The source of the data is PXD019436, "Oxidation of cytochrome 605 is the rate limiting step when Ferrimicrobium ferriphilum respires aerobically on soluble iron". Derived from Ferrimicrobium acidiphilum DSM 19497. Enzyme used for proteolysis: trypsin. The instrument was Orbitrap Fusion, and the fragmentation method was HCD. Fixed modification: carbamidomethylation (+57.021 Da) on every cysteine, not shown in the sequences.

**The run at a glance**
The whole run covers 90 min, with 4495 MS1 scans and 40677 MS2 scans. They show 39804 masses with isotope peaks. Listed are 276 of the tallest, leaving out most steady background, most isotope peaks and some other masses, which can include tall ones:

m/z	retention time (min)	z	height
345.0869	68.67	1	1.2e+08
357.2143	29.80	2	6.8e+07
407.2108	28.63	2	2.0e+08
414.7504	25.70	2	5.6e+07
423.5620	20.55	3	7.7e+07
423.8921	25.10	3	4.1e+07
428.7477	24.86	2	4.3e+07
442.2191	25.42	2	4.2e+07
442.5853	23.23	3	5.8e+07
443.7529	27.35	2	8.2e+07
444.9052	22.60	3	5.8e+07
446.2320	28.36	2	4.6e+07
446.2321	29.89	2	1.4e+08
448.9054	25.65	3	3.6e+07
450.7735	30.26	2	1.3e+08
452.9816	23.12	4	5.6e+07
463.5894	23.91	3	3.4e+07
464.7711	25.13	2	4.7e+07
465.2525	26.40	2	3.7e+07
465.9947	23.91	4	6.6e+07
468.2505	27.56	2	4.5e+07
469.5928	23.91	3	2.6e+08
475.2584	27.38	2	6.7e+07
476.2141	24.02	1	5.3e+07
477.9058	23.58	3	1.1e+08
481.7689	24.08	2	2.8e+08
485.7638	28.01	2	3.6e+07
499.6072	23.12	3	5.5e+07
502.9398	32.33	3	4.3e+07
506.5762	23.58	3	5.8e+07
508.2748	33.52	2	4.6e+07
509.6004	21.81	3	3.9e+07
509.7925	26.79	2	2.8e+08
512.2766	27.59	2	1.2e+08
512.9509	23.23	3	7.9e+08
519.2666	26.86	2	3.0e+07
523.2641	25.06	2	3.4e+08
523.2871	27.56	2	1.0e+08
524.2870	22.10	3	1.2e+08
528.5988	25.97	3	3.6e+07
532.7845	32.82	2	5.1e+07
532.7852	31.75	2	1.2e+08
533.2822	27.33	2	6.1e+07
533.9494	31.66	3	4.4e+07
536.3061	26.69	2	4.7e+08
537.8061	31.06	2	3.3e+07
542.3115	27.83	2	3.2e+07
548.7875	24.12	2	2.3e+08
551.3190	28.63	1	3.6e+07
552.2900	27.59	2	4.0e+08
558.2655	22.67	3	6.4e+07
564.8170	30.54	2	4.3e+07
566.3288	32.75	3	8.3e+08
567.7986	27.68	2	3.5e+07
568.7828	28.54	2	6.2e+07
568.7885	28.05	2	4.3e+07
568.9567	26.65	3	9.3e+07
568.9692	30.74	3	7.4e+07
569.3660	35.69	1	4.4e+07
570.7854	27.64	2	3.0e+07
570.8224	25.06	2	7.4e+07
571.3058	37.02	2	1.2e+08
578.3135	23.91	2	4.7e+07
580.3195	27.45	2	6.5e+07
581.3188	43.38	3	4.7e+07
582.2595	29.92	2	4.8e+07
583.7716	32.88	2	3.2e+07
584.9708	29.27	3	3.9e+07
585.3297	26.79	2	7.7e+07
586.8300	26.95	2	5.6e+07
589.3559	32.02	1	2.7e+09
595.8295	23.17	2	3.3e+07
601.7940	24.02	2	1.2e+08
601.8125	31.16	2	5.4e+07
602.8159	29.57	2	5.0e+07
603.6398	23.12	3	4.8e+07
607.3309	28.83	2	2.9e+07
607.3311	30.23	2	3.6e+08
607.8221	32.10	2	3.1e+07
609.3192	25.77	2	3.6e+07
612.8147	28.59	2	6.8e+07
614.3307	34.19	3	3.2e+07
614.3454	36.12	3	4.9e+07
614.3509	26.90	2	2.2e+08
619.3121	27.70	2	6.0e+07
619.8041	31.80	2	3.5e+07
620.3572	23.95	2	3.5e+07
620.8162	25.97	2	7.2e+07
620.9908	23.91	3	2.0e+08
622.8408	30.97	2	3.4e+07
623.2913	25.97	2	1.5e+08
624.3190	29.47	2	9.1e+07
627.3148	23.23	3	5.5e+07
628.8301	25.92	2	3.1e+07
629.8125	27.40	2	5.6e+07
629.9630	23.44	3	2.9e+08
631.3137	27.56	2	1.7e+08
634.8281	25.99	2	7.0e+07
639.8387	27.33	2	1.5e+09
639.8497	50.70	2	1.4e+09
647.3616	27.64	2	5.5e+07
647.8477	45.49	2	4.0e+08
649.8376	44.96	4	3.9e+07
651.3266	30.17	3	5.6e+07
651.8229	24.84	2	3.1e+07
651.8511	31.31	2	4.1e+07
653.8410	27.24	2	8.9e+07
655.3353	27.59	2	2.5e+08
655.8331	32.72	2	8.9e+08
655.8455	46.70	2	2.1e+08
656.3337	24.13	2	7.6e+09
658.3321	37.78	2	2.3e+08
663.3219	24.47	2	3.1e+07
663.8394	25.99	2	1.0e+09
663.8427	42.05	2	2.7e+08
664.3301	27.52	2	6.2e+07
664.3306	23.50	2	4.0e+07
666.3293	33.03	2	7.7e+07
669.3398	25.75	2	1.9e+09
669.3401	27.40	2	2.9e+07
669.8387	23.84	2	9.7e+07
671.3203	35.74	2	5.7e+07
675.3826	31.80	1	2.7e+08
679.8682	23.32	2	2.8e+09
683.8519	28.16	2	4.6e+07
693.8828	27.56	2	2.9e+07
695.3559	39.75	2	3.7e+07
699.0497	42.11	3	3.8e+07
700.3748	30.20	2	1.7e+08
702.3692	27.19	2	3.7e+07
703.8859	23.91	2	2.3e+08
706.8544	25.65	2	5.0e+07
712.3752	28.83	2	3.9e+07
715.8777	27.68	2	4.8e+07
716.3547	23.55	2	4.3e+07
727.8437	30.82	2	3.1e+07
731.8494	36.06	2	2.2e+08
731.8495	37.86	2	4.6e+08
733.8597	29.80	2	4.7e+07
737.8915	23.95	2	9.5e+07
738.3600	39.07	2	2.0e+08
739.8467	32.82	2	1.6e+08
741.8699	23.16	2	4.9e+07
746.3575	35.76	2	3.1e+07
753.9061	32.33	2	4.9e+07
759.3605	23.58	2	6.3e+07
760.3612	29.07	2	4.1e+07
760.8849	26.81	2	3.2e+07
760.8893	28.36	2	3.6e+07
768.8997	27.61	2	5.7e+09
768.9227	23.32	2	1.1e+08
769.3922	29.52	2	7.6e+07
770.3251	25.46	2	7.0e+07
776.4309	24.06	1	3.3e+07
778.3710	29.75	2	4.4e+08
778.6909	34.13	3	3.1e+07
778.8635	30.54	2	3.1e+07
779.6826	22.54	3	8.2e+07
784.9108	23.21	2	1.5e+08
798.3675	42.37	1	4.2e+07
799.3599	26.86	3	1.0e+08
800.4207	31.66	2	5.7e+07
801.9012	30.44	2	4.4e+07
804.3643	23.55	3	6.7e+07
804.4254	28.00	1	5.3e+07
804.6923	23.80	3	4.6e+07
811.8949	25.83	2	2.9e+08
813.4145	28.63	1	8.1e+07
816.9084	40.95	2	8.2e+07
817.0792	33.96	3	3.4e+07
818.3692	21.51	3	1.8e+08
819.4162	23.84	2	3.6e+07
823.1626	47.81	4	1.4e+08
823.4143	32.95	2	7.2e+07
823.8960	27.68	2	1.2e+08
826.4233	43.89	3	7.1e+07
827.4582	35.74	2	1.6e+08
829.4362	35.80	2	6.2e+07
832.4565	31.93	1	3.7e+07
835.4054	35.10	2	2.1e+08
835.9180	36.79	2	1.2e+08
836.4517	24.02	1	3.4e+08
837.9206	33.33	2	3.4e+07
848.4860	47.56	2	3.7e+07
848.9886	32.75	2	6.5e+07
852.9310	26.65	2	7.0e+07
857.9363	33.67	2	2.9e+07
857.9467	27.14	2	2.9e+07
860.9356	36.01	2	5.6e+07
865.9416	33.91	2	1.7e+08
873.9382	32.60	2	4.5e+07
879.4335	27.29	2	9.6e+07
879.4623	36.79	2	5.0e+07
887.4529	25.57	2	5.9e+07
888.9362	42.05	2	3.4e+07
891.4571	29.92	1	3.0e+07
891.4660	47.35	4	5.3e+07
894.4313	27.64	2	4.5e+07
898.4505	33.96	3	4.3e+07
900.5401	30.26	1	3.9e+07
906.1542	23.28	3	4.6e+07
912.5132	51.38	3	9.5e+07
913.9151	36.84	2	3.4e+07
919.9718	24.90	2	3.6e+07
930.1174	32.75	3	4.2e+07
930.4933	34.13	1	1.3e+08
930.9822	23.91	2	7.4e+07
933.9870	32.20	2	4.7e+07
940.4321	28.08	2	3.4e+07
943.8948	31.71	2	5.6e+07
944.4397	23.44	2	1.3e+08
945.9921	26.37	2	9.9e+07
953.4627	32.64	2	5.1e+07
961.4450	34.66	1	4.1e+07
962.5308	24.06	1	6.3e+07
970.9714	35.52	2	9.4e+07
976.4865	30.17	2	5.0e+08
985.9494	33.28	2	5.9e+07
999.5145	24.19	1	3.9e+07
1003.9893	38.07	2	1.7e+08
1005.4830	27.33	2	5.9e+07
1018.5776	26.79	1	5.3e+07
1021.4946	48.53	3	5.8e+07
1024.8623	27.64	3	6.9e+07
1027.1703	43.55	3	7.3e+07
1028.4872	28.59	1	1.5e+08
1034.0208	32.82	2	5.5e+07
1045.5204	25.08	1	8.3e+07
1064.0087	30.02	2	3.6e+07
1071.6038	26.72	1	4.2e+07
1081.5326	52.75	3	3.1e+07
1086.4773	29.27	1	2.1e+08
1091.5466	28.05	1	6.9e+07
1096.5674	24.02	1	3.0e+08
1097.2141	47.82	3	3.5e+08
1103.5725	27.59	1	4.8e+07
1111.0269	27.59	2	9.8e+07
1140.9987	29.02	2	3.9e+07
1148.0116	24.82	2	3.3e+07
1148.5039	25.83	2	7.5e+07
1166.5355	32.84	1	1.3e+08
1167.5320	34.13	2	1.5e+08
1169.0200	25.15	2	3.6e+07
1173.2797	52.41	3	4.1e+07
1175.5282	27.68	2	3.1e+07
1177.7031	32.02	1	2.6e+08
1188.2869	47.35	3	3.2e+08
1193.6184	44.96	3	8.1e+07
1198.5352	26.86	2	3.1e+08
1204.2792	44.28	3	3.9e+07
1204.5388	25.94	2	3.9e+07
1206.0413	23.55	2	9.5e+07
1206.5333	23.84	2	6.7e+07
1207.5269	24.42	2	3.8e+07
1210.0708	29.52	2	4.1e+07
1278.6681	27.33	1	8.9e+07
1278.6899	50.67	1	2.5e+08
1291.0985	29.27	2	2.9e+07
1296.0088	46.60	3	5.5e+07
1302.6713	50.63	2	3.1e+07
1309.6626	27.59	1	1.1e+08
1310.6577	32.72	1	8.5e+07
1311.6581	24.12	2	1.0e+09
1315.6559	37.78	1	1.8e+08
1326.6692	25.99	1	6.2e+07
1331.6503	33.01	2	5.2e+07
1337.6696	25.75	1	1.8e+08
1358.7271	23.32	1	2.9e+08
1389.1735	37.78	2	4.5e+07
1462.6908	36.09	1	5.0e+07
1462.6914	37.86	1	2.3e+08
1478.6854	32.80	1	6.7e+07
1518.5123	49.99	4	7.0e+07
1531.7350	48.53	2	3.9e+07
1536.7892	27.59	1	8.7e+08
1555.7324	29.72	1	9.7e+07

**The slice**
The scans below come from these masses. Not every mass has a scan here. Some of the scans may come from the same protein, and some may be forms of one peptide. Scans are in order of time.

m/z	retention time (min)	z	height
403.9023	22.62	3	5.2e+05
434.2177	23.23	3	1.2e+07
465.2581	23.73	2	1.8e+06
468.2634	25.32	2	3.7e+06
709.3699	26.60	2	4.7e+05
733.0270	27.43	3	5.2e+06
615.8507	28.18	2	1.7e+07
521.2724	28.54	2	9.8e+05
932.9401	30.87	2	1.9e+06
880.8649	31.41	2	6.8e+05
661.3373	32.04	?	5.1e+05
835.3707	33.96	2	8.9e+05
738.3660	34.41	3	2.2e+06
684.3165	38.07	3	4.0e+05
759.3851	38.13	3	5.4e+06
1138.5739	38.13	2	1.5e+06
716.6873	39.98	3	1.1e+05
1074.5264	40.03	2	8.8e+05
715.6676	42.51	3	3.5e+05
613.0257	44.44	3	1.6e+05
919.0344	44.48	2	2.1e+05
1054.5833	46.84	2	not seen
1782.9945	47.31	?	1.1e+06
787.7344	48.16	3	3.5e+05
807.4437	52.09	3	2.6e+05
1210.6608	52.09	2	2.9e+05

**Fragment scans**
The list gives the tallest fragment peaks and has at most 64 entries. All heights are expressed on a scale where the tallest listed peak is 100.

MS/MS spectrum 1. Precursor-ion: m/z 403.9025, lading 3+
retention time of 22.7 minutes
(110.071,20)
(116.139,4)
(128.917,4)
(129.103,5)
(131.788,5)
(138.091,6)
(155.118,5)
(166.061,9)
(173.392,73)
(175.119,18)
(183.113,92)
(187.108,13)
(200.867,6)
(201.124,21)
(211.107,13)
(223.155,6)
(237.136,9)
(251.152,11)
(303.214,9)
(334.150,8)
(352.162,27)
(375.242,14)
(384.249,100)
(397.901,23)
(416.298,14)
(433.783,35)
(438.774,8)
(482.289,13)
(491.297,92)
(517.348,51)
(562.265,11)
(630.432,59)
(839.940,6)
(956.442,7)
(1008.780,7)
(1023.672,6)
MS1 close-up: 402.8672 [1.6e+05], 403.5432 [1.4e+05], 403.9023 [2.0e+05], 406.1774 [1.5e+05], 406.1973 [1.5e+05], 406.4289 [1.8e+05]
Peak assignments: 110.07 immonium H | 175.12 y1+ | 201.12 a2+ | 211.11 b2-H2O+ | 223.16 internal HL-CO | 237.14 internal VH | 251.15 internal HL | 303.21 y2+ | 352.16 internal DVH | 375.24 y6-H2O++ | 384.25 y6++ | 397.90 precursor-H2O+++ | 416.30 y3+ | 433.78 y7++ | 482.29 y8-H2O++ | 491.30 y8++ | 517.35 y4+ | 562.27 b5-H2O+ | 630.43 y5+
Proposed peptide: EVDVHLTIKR
Posterior probability: 0.99
Also possible: none found
Source protein: Fumarate reductase iron-sulfur subunit (sdhB, A0A0D8FTF3)

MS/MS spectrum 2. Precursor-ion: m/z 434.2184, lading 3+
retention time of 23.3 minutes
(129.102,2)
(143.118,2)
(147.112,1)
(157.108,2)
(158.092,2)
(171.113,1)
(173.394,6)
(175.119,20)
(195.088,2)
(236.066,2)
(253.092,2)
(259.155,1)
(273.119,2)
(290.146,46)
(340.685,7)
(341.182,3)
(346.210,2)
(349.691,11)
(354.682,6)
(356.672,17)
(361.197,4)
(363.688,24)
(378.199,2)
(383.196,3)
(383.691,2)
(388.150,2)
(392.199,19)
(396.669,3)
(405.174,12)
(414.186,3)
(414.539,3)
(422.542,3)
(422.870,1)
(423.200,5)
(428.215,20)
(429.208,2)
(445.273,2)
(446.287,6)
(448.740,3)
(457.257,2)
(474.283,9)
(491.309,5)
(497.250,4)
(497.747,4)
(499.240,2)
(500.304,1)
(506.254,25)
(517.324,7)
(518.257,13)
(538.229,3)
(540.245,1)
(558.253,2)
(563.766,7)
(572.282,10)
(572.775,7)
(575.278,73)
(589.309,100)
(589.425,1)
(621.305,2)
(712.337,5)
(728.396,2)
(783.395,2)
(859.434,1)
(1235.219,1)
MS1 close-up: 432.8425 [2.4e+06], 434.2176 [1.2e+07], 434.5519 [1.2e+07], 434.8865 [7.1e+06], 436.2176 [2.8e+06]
Peak assignments: 143.12 internal GL-CO | 157.11 y1-H2O+ | 158.09 y1-NH3+ | 171.11 internal GL | 175.12 y1+ | 195.09 internal HG | 253.09 internal DH | 273.12 y2-NH3+ | 290.15 y2+ | 354.68 b6-H2O++ | 356.67 y6++ | 361.20 b3+ | 363.69 b6++ | 383.20 b7-H2O++ | 388.15 y3-NH3+ | 392.20 b7++ | 405.17 y3+ | 414.19 y7++ | 423.20 internal GLDH | 428.22 precursor-H2O+++ | 446.29 a4+ | 448.74 b8++ | 457.26 b4-NH3+ | 474.28 b4+ | 497.25 b9-H2O++ | 499.24 y9++ | 506.25 b9++ | 518.26 y4+ | 558.25 y5-NH3+ | 563.77 b10++ | 572.28 b5-NH3+ | 572.78 y10++ | 575.28 y5+ | 589.31 b5+ | 712.34 y6+ | 783.40 b7+
Proposed peptide: RFGLDHGLDDR
Posterior probability: 0.99
Also possible: none found
Source protein: N-acetyltransferase domain-containing protein (FEAC_24580, A0A0D8FUA4)

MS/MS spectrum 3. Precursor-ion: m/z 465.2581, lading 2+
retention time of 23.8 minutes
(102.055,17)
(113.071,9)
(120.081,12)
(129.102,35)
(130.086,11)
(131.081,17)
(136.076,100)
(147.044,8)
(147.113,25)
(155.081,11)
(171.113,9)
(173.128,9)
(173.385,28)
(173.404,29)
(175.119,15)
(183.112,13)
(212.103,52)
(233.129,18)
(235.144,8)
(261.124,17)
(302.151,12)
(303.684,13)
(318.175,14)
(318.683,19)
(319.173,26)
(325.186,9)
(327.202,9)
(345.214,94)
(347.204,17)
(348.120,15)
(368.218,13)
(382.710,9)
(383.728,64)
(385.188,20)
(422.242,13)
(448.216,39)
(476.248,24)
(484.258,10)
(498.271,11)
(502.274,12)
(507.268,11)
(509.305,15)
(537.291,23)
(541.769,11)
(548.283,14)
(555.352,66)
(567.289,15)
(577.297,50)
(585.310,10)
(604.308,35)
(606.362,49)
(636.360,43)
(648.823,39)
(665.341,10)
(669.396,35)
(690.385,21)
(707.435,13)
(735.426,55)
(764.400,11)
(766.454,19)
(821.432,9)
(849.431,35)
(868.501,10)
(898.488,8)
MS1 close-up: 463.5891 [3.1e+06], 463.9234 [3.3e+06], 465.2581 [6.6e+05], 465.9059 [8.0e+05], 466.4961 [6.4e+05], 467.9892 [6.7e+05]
Peak assignments: 129.10 y1-H2O+ | 130.09 y1-NH3+ | 136.08 immonium Y | 147.11 y1+ | 233.13 a2+ | 261.12 b2+ | 325.19 internal NPI | 327.20 y3-H2O+ | 345.21 y3+ | 383.73 y7++ | 422.24 internal PNPI | 555.35 y5+ | 567.29 b5-H2O+ | 585.31 b5+ | 669.40 y6+ | 766.45 y7+
Proposed peptide: YPNPIPTK
Posterior probability: 0.80
Also possible: none found
Source protein: 4-hydroxy-tetrahydrodipicolinate synthase (dapA1, A0A0D8FWS0), if the peptide is right
Probably mixed in: RHGSVVVYDSALTETAR/4 at m/z 465.99, with 175.12 y1+ | 347.20 y3+ | 476.25 y4+ | 537.29 b5+ | 577.30 y5+ | 636.36 b6+ | 690.39 y6+ | 735.43 b7+ | 898.49 b8+

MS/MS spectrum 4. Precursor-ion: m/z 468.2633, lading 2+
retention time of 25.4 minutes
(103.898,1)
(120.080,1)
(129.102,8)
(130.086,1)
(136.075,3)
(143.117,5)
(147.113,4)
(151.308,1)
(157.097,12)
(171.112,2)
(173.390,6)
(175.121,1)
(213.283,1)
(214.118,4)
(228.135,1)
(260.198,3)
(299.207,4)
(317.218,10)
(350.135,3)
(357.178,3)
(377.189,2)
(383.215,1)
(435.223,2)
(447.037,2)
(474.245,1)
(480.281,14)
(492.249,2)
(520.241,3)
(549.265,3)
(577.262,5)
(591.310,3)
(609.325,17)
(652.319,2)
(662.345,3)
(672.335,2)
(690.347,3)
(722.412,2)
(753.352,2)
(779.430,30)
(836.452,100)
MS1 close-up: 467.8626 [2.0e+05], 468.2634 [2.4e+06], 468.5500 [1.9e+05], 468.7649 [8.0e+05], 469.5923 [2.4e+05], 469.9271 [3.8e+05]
Peak assignments: 129.10 a2+ | 130.09 y1-NH3+ | 136.08 immonium Y | 143.12 internal GI-CO | 147.11 y1+ | 157.10 b2+ | 171.11 internal GI | 214.12 b3+ | 228.14 internal GGI | 260.20 y2+ | 299.21 y3-H2O+ | 317.22 y3+ | 350.14 internal EYG | 357.18 internal GGIE | 480.28 y4+ | 591.31 y5-H2O+ | 609.33 y5+ | 722.41 y6+ | 779.43 y7+ | 836.45 y8+
Proposed peptide: VGGIEYGIK
Posterior probability: 0.99
Also possible: none found
Source protein: Zinc metalloprotease Rip1 (rip1, A0A0D8FVV5)

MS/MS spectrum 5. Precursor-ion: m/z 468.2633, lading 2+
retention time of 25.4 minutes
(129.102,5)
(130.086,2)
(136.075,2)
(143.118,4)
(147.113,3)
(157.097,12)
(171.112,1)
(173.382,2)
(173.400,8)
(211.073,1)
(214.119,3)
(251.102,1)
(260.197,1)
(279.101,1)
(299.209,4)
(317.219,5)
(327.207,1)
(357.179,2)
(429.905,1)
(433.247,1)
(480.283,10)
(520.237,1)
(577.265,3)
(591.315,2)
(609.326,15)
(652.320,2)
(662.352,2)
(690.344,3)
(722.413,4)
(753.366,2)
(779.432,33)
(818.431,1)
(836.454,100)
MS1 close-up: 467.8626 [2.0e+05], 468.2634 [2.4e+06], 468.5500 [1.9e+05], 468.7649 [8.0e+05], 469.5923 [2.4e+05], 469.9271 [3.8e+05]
Same precursor as scan 4 and at about the same time. Shared peaks include scan 4's y1+, y2+, y3+, y4+, y5+, y6+, y7+ and y8+.
Peak assignments: 129.10 a2+ | 130.09 y1-NH3+ | 136.08 immonium Y | 143.12 internal GI-CO | 147.11 y1+ | 157.10 b2+ | 171.11 internal GI | 214.12 b3+ | 260.20 y2+ | 299.21 y3-H2O+ | 317.22 y3+ | 327.21 b4+ | 357.18 internal GGIE | 480.28 y4+ | 591.32 y5-H2O+ | 609.33 y5+ | 722.41 y6+ | 779.43 y7+ | 836.45 y8+
Proposed peptide: VGGIEYGIK
Posterior probability: 0.99
Also possible: none found
Source protein: Zinc metalloprotease Rip1 (rip1, A0A0D8FVV5)

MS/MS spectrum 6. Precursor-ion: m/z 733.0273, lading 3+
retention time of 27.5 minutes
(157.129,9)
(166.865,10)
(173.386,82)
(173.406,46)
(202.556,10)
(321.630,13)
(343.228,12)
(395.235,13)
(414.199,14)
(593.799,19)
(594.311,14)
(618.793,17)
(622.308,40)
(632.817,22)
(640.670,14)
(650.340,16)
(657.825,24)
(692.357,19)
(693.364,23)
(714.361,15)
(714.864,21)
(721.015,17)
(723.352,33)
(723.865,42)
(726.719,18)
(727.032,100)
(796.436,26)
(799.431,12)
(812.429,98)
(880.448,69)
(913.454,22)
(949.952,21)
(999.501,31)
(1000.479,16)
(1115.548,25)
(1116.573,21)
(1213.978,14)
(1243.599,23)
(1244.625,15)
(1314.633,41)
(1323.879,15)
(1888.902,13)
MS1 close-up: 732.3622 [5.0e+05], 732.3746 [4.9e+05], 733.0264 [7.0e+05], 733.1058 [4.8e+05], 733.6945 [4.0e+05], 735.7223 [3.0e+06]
Peak assignments: 414.20 b4+ | 593.80 y11++ | 622.31 y12++ | 657.83 y13++ | 714.36 y14++ | 714.86 y14++ isotope | 727.03 precursor-H2O+++ | 812.43 y16++ | 913.45 y8+ | 949.95 y18++ | 999.50 y19++ | 1115.55 y10+ | 1243.60 y12+ | 1314.63 y13+
Proposed peptide: QAVDCPVLAGATTNDTAHSLR
Posterior probability: 0.99
Also possible: none found
Source protein: 4-hydroxy-tetrahydrodipicolinate synthase (dapA1, A0A0D8FWS0)

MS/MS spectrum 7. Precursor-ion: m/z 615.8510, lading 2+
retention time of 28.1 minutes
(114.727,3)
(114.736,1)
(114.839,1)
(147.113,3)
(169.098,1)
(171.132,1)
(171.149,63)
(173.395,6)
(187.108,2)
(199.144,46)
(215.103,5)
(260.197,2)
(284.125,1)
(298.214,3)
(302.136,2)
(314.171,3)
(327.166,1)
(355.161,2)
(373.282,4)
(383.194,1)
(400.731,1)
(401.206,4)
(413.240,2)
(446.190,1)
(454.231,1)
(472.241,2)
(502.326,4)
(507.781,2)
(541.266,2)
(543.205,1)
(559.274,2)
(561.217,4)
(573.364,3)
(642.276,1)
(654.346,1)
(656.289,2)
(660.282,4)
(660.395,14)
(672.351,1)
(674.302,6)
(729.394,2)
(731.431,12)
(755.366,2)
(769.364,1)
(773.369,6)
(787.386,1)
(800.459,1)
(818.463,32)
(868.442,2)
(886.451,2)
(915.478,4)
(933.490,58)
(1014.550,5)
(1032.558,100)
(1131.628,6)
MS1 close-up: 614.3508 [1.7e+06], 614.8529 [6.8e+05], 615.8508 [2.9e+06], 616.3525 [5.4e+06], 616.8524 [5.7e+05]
Peak assignments: 147.11 y1+ | 171.15 a2+ | 187.11 internal VD-CO | 199.14 b2+ | 215.10 internal VD | 260.20 y2+ | 284.13 internal VDS-H2O | 298.21 b3+ | 302.14 internal VDS | 314.17 internal VVD | 373.28 y3+ | 400.73 y8-H2O++ | 401.21 internal VVDS | 413.24 b4+ | 502.33 y4+ | 507.78 y10-H2O++ | 573.36 y5+ | 660.40 y6+ | 731.43 y7+ | 800.46 y8-H2O+ | 818.46 y8+ | 915.48 y9-H2O+ | 933.49 y9+ | 1014.55 y10-H2O+ | 1032.56 y10+ | 1131.63 y11+
Proposed peptide: VVVDSASAELIK
Posterior probability: 0.99
Also possible: none found
Source protein: Iron-sulfur cluster insertion protein ErpA (erpA, A0A0D8FXF2)

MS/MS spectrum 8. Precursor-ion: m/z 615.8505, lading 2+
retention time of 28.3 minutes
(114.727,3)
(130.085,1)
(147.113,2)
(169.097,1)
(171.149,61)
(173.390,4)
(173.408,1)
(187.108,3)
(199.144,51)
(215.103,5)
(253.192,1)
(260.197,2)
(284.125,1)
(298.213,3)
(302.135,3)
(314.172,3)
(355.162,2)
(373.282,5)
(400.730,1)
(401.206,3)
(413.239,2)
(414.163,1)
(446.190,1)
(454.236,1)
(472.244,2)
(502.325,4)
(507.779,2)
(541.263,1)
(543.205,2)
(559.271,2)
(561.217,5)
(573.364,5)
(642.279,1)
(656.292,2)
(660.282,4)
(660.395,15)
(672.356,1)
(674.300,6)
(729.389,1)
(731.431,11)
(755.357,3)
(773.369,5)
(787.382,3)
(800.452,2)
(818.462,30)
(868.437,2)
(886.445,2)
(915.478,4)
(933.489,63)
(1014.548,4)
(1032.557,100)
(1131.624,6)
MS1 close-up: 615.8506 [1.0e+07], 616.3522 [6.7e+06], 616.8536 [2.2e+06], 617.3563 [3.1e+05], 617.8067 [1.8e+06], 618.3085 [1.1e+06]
The same precursor as scan 7 and at about the same time. Shared peaks include scan 7's y4+, y5+, y6+, y7+, y8+, y9+, y10+ and y11+.
Peak assignments: 130.09 y1-NH3+ | 147.11 y1+ | 171.15 a2+ | 187.11 internal VD-CO | 199.14 b2+ | 215.10 internal VD | 260.20 y2+ | 284.13 internal VDS-H2O | 298.21 b3+ | 302.14 internal VDS | 314.17 internal VVD | 373.28 y3+ | 400.73 y8-H2O++ | 401.21 internal VVDS | 413.24 b4+ | 502.33 y4+ | 507.78 y10-H2O++ | 573.36 y5+ | 660.40 y6+ | 731.43 y7+ | 800.45 y8-H2O+ | 818.46 y8+ | 915.48 y9-H2O+ | 933.49 y9+ | 1014.55 y10-H2O+ | 1032.56 y10+ | 1131.62 y11+
Proposed peptide: VVVDSASAELIK
Posterior probability: 0.99
Also possible: none found
Source protein: Iron-sulfur cluster insertion protein ErpA (erpA, A0A0D8FXF2)

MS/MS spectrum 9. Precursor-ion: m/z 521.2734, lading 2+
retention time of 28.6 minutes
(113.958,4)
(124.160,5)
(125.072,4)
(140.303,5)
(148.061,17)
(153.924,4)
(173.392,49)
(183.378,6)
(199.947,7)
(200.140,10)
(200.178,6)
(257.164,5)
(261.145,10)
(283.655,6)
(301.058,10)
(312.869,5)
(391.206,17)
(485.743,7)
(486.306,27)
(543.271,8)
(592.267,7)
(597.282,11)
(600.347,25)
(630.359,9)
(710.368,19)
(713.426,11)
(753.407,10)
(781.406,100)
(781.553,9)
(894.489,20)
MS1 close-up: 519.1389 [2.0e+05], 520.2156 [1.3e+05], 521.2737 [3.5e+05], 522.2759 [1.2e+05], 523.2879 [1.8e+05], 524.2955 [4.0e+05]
Peak assignments: 148.06 y1+ | 261.15 y2+ | 391.21 b7++ | 597.28 b5+ | 710.37 b6+ | 753.41 a7+ | 781.41 b7+ | 894.49 b8+
Proposed peptide: PMRPDLAIE
Posterior probability: 0.98
Also possible: none found
Source protein: Carbon monoxide dehydrogenase large chain (cutL2, A0A0D8FV27)

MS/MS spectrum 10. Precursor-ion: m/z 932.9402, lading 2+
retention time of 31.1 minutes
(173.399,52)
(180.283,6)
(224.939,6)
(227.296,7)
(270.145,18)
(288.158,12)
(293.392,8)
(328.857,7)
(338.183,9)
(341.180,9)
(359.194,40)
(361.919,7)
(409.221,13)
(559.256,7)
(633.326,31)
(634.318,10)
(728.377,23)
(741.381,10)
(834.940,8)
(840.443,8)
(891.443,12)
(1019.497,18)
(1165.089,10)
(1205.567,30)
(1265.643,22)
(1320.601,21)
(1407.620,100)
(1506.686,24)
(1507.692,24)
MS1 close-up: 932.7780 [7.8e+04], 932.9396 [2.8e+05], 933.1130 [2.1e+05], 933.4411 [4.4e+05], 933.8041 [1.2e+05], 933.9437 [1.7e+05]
Peak assignments: 270.15 b3-H2O+ | 288.16 b3+ | 338.18 y2+ | 341.18 b4-H2O+ | 359.19 b4+ | 409.22 y3+ | 728.38 y6+ | 891.44 y7+ | 1019.50 y8+ | 1205.57 y10+ | 1320.60 y11+ | 1407.62 y12+ | 1506.69 y13+ | 1507.69 y13+ isotope
Proposed peptide: SSLAVSDGEQYGYVAYR
Posterior probability: 0.99
Also possible: none found
Source protein: N-acetyltransferase domain-containing protein (FEAC_24580, A0A0D8FUA4)

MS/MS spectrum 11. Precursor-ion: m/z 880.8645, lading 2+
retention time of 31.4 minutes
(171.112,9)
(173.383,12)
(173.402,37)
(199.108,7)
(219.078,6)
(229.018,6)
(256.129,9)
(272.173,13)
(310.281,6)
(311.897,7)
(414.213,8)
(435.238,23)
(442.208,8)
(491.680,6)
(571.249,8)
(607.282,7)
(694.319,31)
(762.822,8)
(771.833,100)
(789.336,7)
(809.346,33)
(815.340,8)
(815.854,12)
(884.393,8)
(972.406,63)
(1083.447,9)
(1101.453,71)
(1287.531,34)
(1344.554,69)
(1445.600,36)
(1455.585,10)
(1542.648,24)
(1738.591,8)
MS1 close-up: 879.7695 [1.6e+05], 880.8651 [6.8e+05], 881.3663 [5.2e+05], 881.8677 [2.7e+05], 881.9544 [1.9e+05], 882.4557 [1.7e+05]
Peak assignments: 171.11 internal PT-CO | 199.11 internal PT | 219.08 b2+ | 256.13 internal PTG | 272.17 y2+ | 435.24 y3+ | 442.21 internal PTGW | 571.25 internal PTGWE | 607.28 y5+ | 694.32 y6+ | 762.82 y13-H2O++ | 771.83 y13++ | 789.34 b7+ | 809.35 y7+ | 815.34 y14++ | 972.41 y8+ | 1083.45 y9-H2O+ | 1101.45 y9+ | 1287.53 y10+ | 1344.55 y11+ | 1445.60 y12+ | 1542.65 y13+
Proposed peptide: MSPTGWEYDSGDYPR
Posterior probability: 0.99
Also possible: none found
Source protein: Carbon monoxide dehydrogenase large chain (cutL2, A0A0D8FV27)

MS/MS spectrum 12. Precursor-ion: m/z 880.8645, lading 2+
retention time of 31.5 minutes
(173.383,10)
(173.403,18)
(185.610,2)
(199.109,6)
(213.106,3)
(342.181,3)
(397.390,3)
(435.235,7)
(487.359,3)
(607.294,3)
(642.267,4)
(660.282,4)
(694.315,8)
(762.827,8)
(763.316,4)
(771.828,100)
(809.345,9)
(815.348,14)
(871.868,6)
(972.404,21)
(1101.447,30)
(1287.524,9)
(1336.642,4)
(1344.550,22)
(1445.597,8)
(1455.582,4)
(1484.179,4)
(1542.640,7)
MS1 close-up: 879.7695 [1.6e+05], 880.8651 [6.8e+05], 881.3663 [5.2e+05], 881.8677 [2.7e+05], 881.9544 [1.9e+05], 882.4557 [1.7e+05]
Same precursor as scan 11 and at about the same time. The peaks in common include scan 11's y8+, y9+, y10+, y11+, y12+, y13+, y13++ and y14++.
Peak assignments: 199.11 internal PT | 435.24 y3+ | 642.27 b6-H2O+ | 660.28 b6+ | 694.32 y6+ | 762.83 y13-H2O++ | 763.32 y13-NH3++ | 771.83 y13++ | 809.35 y7+ | 815.35 y14++ | 871.87 precursor-H2O++ | 972.40 y8+ | 1101.45 y9+ | 1287.52 y10+ | 1344.55 y11+ | 1445.60 y12+ | 1542.64 y13+
Proposed peptide: MSPTGWEYDSGDYPR
Posterior probability: 0.99
Also possible: none found
Source protein: Carbon monoxide dehydrogenase large chain (cutL2, A0A0D8FV27)

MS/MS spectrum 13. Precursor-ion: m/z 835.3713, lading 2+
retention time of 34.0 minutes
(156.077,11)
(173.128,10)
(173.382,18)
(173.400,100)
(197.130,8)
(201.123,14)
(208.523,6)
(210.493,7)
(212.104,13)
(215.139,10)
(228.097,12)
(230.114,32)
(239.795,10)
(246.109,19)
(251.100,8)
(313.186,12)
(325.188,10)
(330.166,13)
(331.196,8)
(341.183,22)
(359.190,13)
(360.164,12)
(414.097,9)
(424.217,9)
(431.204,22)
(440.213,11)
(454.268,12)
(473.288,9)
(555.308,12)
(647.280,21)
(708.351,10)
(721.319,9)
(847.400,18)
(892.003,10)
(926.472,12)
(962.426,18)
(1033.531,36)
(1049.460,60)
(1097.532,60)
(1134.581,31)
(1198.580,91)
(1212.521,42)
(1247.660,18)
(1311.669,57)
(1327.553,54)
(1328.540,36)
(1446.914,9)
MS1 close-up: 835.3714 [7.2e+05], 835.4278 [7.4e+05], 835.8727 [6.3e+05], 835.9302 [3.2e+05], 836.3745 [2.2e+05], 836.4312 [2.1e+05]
Peak assignments: 156.08 y1+ | 212.10 b3-H2O+ | 230.11 b3+ | 325.19 b4-H2O+ | 330.17 internal TLD | 360.16 y3+ | 431.20 y4+ | 440.21 b5-H2O+ | 647.28 y6+ | 847.40 y8+ | 962.43 y9+ | 1049.46 y10+ | 1212.52 y11+ | 1327.55 y12+
Proposed peptide: GATLDYSDSLSEAGFH
Posterior probability: 0.99
Also possible: none found
Source protein: Iron-sulfur cluster insertion protein ErpA (erpA, A0A0D8FXF2)

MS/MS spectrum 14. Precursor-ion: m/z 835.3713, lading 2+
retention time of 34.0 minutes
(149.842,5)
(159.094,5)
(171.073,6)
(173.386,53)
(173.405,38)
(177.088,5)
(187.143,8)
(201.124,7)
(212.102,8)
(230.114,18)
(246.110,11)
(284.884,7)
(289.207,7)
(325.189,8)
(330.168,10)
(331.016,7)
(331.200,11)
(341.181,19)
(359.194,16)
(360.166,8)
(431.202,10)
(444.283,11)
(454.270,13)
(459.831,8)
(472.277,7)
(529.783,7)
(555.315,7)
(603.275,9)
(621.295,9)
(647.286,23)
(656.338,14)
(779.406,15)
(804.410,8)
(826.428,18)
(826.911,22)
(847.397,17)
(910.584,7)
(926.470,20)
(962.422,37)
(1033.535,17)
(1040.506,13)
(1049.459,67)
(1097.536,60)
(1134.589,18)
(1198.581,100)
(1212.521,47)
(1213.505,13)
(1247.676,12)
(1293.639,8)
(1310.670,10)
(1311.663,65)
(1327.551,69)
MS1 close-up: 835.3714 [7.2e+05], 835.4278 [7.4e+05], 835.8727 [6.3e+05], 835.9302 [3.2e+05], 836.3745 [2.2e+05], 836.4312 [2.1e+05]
Same precursor as scan 13 and at about the same time. Recurring here: that scan's y3+, y4+, y6+, y8+, y9+, y10+, y11+ and y12+.
Peak assignments: 212.10 b3-H2O+ | 230.11 b3+ | 325.19 b4-H2O+ | 330.17 internal TLD | 360.17 y3+ | 431.20 y4+ | 603.28 b6-H2O+ | 621.30 b6+ | 647.29 y6+ | 847.40 y8+ | 962.42 y9+ | 1049.46 y10+ | 1212.52 y11+ | 1327.55 y12+
Proposed peptide: GATLDYSDSLSEAGFH
Posterior probability: 0.99
Also possible: none found
Source protein: Iron-sulfur cluster insertion protein ErpA (erpA, A0A0D8FXF2)

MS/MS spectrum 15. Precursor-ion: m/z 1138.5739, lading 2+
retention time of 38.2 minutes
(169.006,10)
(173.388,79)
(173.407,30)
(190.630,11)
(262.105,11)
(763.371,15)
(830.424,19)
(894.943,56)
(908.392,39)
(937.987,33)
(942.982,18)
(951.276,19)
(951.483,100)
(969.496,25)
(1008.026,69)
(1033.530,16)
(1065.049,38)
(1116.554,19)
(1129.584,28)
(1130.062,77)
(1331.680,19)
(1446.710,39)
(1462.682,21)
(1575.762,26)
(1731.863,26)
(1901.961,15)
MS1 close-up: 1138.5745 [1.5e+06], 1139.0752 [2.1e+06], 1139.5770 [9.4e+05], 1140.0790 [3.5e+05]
Peak assignments: 262.11 y2+ | 830.42 y8+ | 894.94 b16++ | 951.48 b17++ | 1008.03 b18++ | 1033.53 b8+ | 1065.05 b19++ | 1129.58 y11+ | 1130.06 precursor-NH3++ | 1446.71 b12+ | 1575.76 b13+ | 1731.86 b15+ | 1901.96 b17+
Proposed peptide: KLYDELRDNLADEGVGLINE
Posterior probability: 0.99
Also possible: none found
Source protein: 4-hydroxy-tetrahydrodipicolinate synthase (dapA1, A0A0D8FWS0)

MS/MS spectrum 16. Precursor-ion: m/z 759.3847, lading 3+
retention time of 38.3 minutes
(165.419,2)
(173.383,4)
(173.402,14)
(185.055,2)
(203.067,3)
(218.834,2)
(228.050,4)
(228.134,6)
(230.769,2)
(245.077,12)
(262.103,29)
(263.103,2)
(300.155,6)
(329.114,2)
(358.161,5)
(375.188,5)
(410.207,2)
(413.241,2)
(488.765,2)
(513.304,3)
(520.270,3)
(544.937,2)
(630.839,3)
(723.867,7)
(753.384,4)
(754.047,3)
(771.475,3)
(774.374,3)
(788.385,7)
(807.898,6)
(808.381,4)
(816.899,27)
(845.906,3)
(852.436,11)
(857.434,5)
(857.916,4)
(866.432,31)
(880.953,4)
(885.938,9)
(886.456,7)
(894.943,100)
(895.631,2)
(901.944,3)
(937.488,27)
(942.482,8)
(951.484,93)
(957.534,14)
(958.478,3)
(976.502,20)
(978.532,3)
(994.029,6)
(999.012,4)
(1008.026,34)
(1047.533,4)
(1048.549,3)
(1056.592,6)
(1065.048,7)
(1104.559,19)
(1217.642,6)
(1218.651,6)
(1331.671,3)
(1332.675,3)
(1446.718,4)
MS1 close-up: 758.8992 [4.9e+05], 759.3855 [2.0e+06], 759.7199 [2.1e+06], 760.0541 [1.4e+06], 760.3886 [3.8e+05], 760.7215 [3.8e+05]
Same neutral mass as scan 15, in a different charge state and at about the same time. Shared peaks include scan 15's b12+, b16++, b17++, b18++, b19++ and y2+.
Peak assignments: 228.13 internal NL | 245.08 y2-NH3+ | 262.10 y2+ | 358.16 y3-NH3+ | 375.19 y3+ | 630.84 b10++ | 723.87 b12++ | 753.38 precursor-H2O+++ | 788.39 b13++ | 807.90 b14-H2O++ | 808.38 b14-NH3++ | 816.90 b14++ | 857.43 b15-H2O++ | 857.92 b15-NH3++ | 866.43 b15++ | 885.94 b16-H2O++ | 894.94 b16++ | 942.48 b17-H2O++ | 951.48 b17++ | 999.01 b18-H2O++ | 1008.03 b18++ | 1065.05 b19++ | 1446.72 b12+
Proposed peptide: KLYDELRDNLADEGVGLINE
Posterior probability: 0.99
Also possible: none found
Source protein: 4-hydroxy-tetrahydrodipicolinate synthase (dapA1, A0A0D8FWS0)
Probably mixed in: ADILGAPVFEEVEK/2 at m/z 758.90, with 300.16 b3+ | 413.24 b4+ | 976.50 y8+ | 1047.53 y9+ | 1104.56 y10+ | 1217.64 y11+

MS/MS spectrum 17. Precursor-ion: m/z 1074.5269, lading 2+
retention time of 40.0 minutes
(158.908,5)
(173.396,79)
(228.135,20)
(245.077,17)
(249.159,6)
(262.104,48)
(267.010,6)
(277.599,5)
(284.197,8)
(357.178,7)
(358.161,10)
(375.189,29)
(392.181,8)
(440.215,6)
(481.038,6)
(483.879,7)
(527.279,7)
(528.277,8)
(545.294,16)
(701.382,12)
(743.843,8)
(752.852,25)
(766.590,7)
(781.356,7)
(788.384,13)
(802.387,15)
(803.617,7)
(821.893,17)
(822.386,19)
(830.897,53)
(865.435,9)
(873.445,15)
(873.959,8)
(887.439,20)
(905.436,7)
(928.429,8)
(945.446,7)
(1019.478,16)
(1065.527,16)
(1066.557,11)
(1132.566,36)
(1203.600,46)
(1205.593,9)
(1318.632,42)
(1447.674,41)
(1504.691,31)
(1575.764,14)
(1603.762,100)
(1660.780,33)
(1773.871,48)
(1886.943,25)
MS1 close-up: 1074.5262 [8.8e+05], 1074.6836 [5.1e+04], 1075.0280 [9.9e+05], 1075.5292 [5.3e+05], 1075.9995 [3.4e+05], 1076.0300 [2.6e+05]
Relative to scan 16, this peptide measures about 128.09 Da lighter. Recurring here: that scan's y2+ and y3+. Moved by the same mass, divided by the ion's charge: scan 16's b12+ to 1318.63 (b11+ here), b14++ to 752.85 (b13++ here), b15++ to 802.39 (b14++ here), b16++ to 830.90 (b15++ here), b17++ to 887.44 (b16++ here).
Peak assignments: 228.14 internal NL | 245.08 y2-NH3+ | 249.16 a2+ | 262.10 y2+ | 284.20 internal GLI | 357.18 y3-H2O+ | 358.16 y3-NH3+ | 375.19 y3+ | 392.18 b3+ | 527.28 y5-H2O+ | 545.29 y5+ | 701.38 y7+ | 743.84 b13-H2O++ | 752.85 b13++ | 802.39 b14++ | 821.89 b15-H2O++ | 822.39 b15-NH3++ | 830.90 b15++ | 887.44 b16++ | 905.44 b7+ | 928.43 y9-NH3+ | 945.45 y9+ | 1019.48 b8+ | 1065.53 precursor-H2O++ | 1132.57 b9+ | 1203.60 b10+ | 1318.63 b11+ | 1447.67 b12+ | 1504.69 b13+ | 1575.76 a14+ | 1603.76 b14+ | 1660.78 b15+ | 1773.87 b16+ | 1886.94 b17+
Proposed peptide: LYDELRDNLADEGVGLINE
Posterior probability: 0.99
Also possible: none found
Source protein: 4-hydroxy-tetrahydrodipicolinate synthase (dapA1, A0A0D8FWS0)

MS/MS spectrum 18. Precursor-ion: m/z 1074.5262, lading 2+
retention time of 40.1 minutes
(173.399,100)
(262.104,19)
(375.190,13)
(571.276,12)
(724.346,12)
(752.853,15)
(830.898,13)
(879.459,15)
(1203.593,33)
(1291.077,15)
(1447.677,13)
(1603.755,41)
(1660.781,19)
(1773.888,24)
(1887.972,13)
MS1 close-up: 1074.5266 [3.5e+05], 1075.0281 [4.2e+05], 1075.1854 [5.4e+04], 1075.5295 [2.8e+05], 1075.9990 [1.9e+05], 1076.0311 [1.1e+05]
The same precursor as scan 17 and at about the same time. The peaks in common include that scan's b12+, b13++, b14+, b15+, b15++, b16+, y2+ and y3+.
Peak assignments: 262.10 y2+ | 375.19 y3+ | 724.35 b12++ | 752.85 b13++ | 830.90 b15++ | 1203.59 b10+ | 1447.68 b12+ | 1603.76 b14+ | 1660.78 b15+ | 1773.89 b16+
Proposed peptide: LYDELRDNLADEGVGLINE
Posterior probability: 0.90
Also possible: none found
Source protein: 4-hydroxy-tetrahydrodipicolinate synthase (dapA1, A0A0D8FWS0)

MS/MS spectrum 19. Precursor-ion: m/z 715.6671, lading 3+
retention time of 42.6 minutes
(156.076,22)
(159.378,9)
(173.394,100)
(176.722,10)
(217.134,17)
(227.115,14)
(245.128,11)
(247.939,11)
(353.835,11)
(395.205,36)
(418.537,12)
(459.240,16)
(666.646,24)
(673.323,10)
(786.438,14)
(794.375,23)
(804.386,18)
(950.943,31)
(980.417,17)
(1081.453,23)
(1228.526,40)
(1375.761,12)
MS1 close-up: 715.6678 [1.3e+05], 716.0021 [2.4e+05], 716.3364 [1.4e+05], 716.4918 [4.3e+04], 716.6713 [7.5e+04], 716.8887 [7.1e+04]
Peak assignments: 156.08 y1+ | 217.13 a2+ | 227.12 y2+ | 245.13 b2+ | 395.21 y4+ | 459.24 b8++ | 666.65 y18+++ | 794.38 b14++ | 804.39 b7+ | 950.94 y17++ | 980.42 y9+ | 1081.45 y10+ | 1228.53 y11+
Proposed peptide: FPAGFFHIFTGSYDYPAAH
Posterior probability: 0.99
Also possible: none found
Source protein: Carbon monoxide dehydrogenase large chain (cutL2, A0A0D8FV27)

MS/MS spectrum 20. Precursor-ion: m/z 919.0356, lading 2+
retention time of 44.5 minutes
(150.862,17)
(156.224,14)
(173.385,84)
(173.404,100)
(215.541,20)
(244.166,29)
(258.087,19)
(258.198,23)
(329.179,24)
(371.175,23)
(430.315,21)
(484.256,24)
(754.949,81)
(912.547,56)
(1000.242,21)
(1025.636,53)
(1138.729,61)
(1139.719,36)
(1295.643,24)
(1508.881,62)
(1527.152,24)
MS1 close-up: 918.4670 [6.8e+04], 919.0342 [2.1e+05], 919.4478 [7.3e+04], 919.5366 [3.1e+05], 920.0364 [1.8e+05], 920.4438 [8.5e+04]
Peak assignments: 244.17 y2+ | 329.18 b4+ | 371.18 internal PCI | 484.26 internal PCIL | 754.95 y13++ | 912.55 y8+ | 1025.64 y9+ | 1138.73 y10+ | 1508.88 y13+
Proposed peptide: IGGTPCILINLIVTQPK
Posterior probability: 0.90
Also possible: none found
Source protein: N-acetyltransferase domain-containing protein (FEAC_24580, A0A0D8FUA4)

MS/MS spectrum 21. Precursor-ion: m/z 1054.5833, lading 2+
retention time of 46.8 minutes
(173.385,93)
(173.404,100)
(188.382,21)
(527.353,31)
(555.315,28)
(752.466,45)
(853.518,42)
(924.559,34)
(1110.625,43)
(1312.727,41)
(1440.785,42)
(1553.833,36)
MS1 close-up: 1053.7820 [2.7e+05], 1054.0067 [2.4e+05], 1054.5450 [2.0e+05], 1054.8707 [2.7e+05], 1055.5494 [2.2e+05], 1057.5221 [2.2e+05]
Peak assignments: 527.35 y5+ | 555.32 b6+ | 752.47 y7+ | 853.52 y8+ | 924.56 y9+ | 1110.63 y10+ | 1312.73 y12+ | 1440.79 y13+ | 1553.83 y14+
Proposed peptide: AEVAALIQAMWATPQPIVAK
Posterior probability: 0.90
Also possible: none found
Source protein: Putative enoyl-CoA hydratase echA8 (echA83, A0A0D8FVV3)

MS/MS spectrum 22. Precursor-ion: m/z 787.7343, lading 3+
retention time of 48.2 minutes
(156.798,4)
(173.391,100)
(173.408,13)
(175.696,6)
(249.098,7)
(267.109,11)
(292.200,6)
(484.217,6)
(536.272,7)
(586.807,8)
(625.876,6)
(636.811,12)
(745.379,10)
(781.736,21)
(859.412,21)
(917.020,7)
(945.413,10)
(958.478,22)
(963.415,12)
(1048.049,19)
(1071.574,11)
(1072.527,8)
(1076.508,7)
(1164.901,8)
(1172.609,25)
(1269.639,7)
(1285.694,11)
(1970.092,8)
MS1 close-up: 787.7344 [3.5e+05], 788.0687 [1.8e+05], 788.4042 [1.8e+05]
Peak assignments: 249.10 b2-H2O+ | 267.11 b2+ | 586.81 y10++ | 781.74 precursor-H2O+++ | 859.41 y7+ | 945.41 b8-H2O+ | 958.48 y8+ | 963.42 b8+ | 1048.05 y18++ | 1072.53 b18++ | 1076.51 b9+ | 1172.61 y10+ | 1285.69 y11+
Proposed peptide: EHFDYLASLLTLVNQFHDAK
Posterior probability: 0.90
Also possible: none found
Source protein: Putative enoyl-CoA hydratase echA8 (echA83, A0A0D8FVV3)

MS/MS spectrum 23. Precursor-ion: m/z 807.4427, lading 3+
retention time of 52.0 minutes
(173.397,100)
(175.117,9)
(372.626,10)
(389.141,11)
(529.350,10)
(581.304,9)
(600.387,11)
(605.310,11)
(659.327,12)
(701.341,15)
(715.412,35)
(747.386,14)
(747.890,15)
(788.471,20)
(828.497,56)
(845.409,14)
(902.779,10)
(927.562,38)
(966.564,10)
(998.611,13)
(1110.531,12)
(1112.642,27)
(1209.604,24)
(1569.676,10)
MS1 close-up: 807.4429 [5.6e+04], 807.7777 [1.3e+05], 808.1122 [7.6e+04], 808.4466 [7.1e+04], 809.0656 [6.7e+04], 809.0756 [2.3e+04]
Peak assignments: 175.12 y1+ | 529.35 y4+ | 600.39 y5+ | 701.34 b8+ | 715.41 y6+ | 788.47 y15++ | 828.50 y7+ | 845.41 b10+ | 927.56 y8+ | 998.61 y9+ | 1110.53 b13+ | 1112.64 y10+ | 1209.60 b14+
Proposed peptide: GVGESATVGSPPAVVNAVLDALQIR
Posterior probability: 0.99
Also possible: none found
Source protein: Carbon monoxide dehydrogenase large chain (cutL2, A0A0D8FV27)

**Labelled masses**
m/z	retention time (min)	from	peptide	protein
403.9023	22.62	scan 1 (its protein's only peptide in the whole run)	EVDVHLTIKR	sdhB (rests on one peptide)
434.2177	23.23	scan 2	RFGLDHGLDDR	N-acetyltransferase domain-containing protein (A0A0D8FUA4)
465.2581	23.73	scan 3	YPNPIPTK (uncertain)	dapA1, if the peptide is right
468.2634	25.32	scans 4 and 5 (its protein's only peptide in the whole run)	VGGIEYGIK	rip1 (rests on one peptide)
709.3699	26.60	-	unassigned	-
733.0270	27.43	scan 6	QAVDCPVLAGATTNDTAHSLR	dapA1
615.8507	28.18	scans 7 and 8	VVVDSASAELIK	erpA
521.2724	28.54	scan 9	PMRPDLAIE	cutL2
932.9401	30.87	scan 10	SSLAVSDGEQYGYVAYR	N-acetyltransferase domain-containing protein (A0A0D8FUA4)
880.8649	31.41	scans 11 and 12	MSPTGWEYDSGDYPR	cutL2
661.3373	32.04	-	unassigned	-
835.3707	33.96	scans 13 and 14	GATLDYSDSLSEAGFH	erpA
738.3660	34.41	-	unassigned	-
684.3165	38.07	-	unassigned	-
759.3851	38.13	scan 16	KLYDELRDNLADEGVGLINE	dapA1
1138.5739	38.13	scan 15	KLYDELRDNLADEGVGLINE	dapA1
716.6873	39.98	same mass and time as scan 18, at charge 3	LYDELRDNLADEGVGLINE	dapA1
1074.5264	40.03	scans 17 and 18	LYDELRDNLADEGVGLINE	dapA1
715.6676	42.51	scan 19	FPAGFFHIFTGSYDYPAAH	cutL2
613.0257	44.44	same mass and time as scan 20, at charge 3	IGGTPCILINLIVTQPK	N-acetyltransferase domain-containing protein (A0A0D8FUA4)
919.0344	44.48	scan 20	IGGTPCILINLIVTQPK	N-acetyltransferase domain-containing protein (A0A0D8FUA4)
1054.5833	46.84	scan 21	AEVAALIQAMWATPQPIVAK	echA83
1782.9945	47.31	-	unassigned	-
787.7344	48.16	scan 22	EHFDYLASLLTLVNQFHDAK	echA83
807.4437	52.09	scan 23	GVGESATVGSPPAVVNAVLDALQIR	cutL2
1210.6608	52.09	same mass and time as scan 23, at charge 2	GVGESATVGSPPAVVNAVLDALQIR	cutL2

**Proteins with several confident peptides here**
- Scans 2, 10 and 20: 3 peptides of N-acetyltransferase domain-containing protein (FEAC_24580, A0A0D8FUA4). These scans cover residues 67-83 and 153-180 of its 224 residues.
- Scans 6, 15, 16, 17 and 18: 3 peptides of 4-hydroxy-tetrahydrodipicolinate synthase (dapA1, A0A0D8FWS0). These scans cover residues 68-88 and 287-306 of its 306 residues. Scan 3 may belong here too.
- Scans 7, 8, 13 and 14: 2 peptides of Iron-sulfur cluster insertion protein ErpA (erpA, A0A0D8FXF2). These scans cover residues 76-103 of its 120 residues.
- Scans 9, 11, 12, 19 and 23: 4 peptides of Carbon monoxide dehydrogenase large chain (cutL2, A0A0D8FV27). These scans cover residues 342-360, 422-436, 756-780 and 799-807 of its 807 residues.
- Scans 21 and 22: 2 peptides of Putative enoyl-CoA hydratase echA8 (echA83, A0A0D8FVV3). These scans cover residues 85-104 and 224-243 of its 260 residues.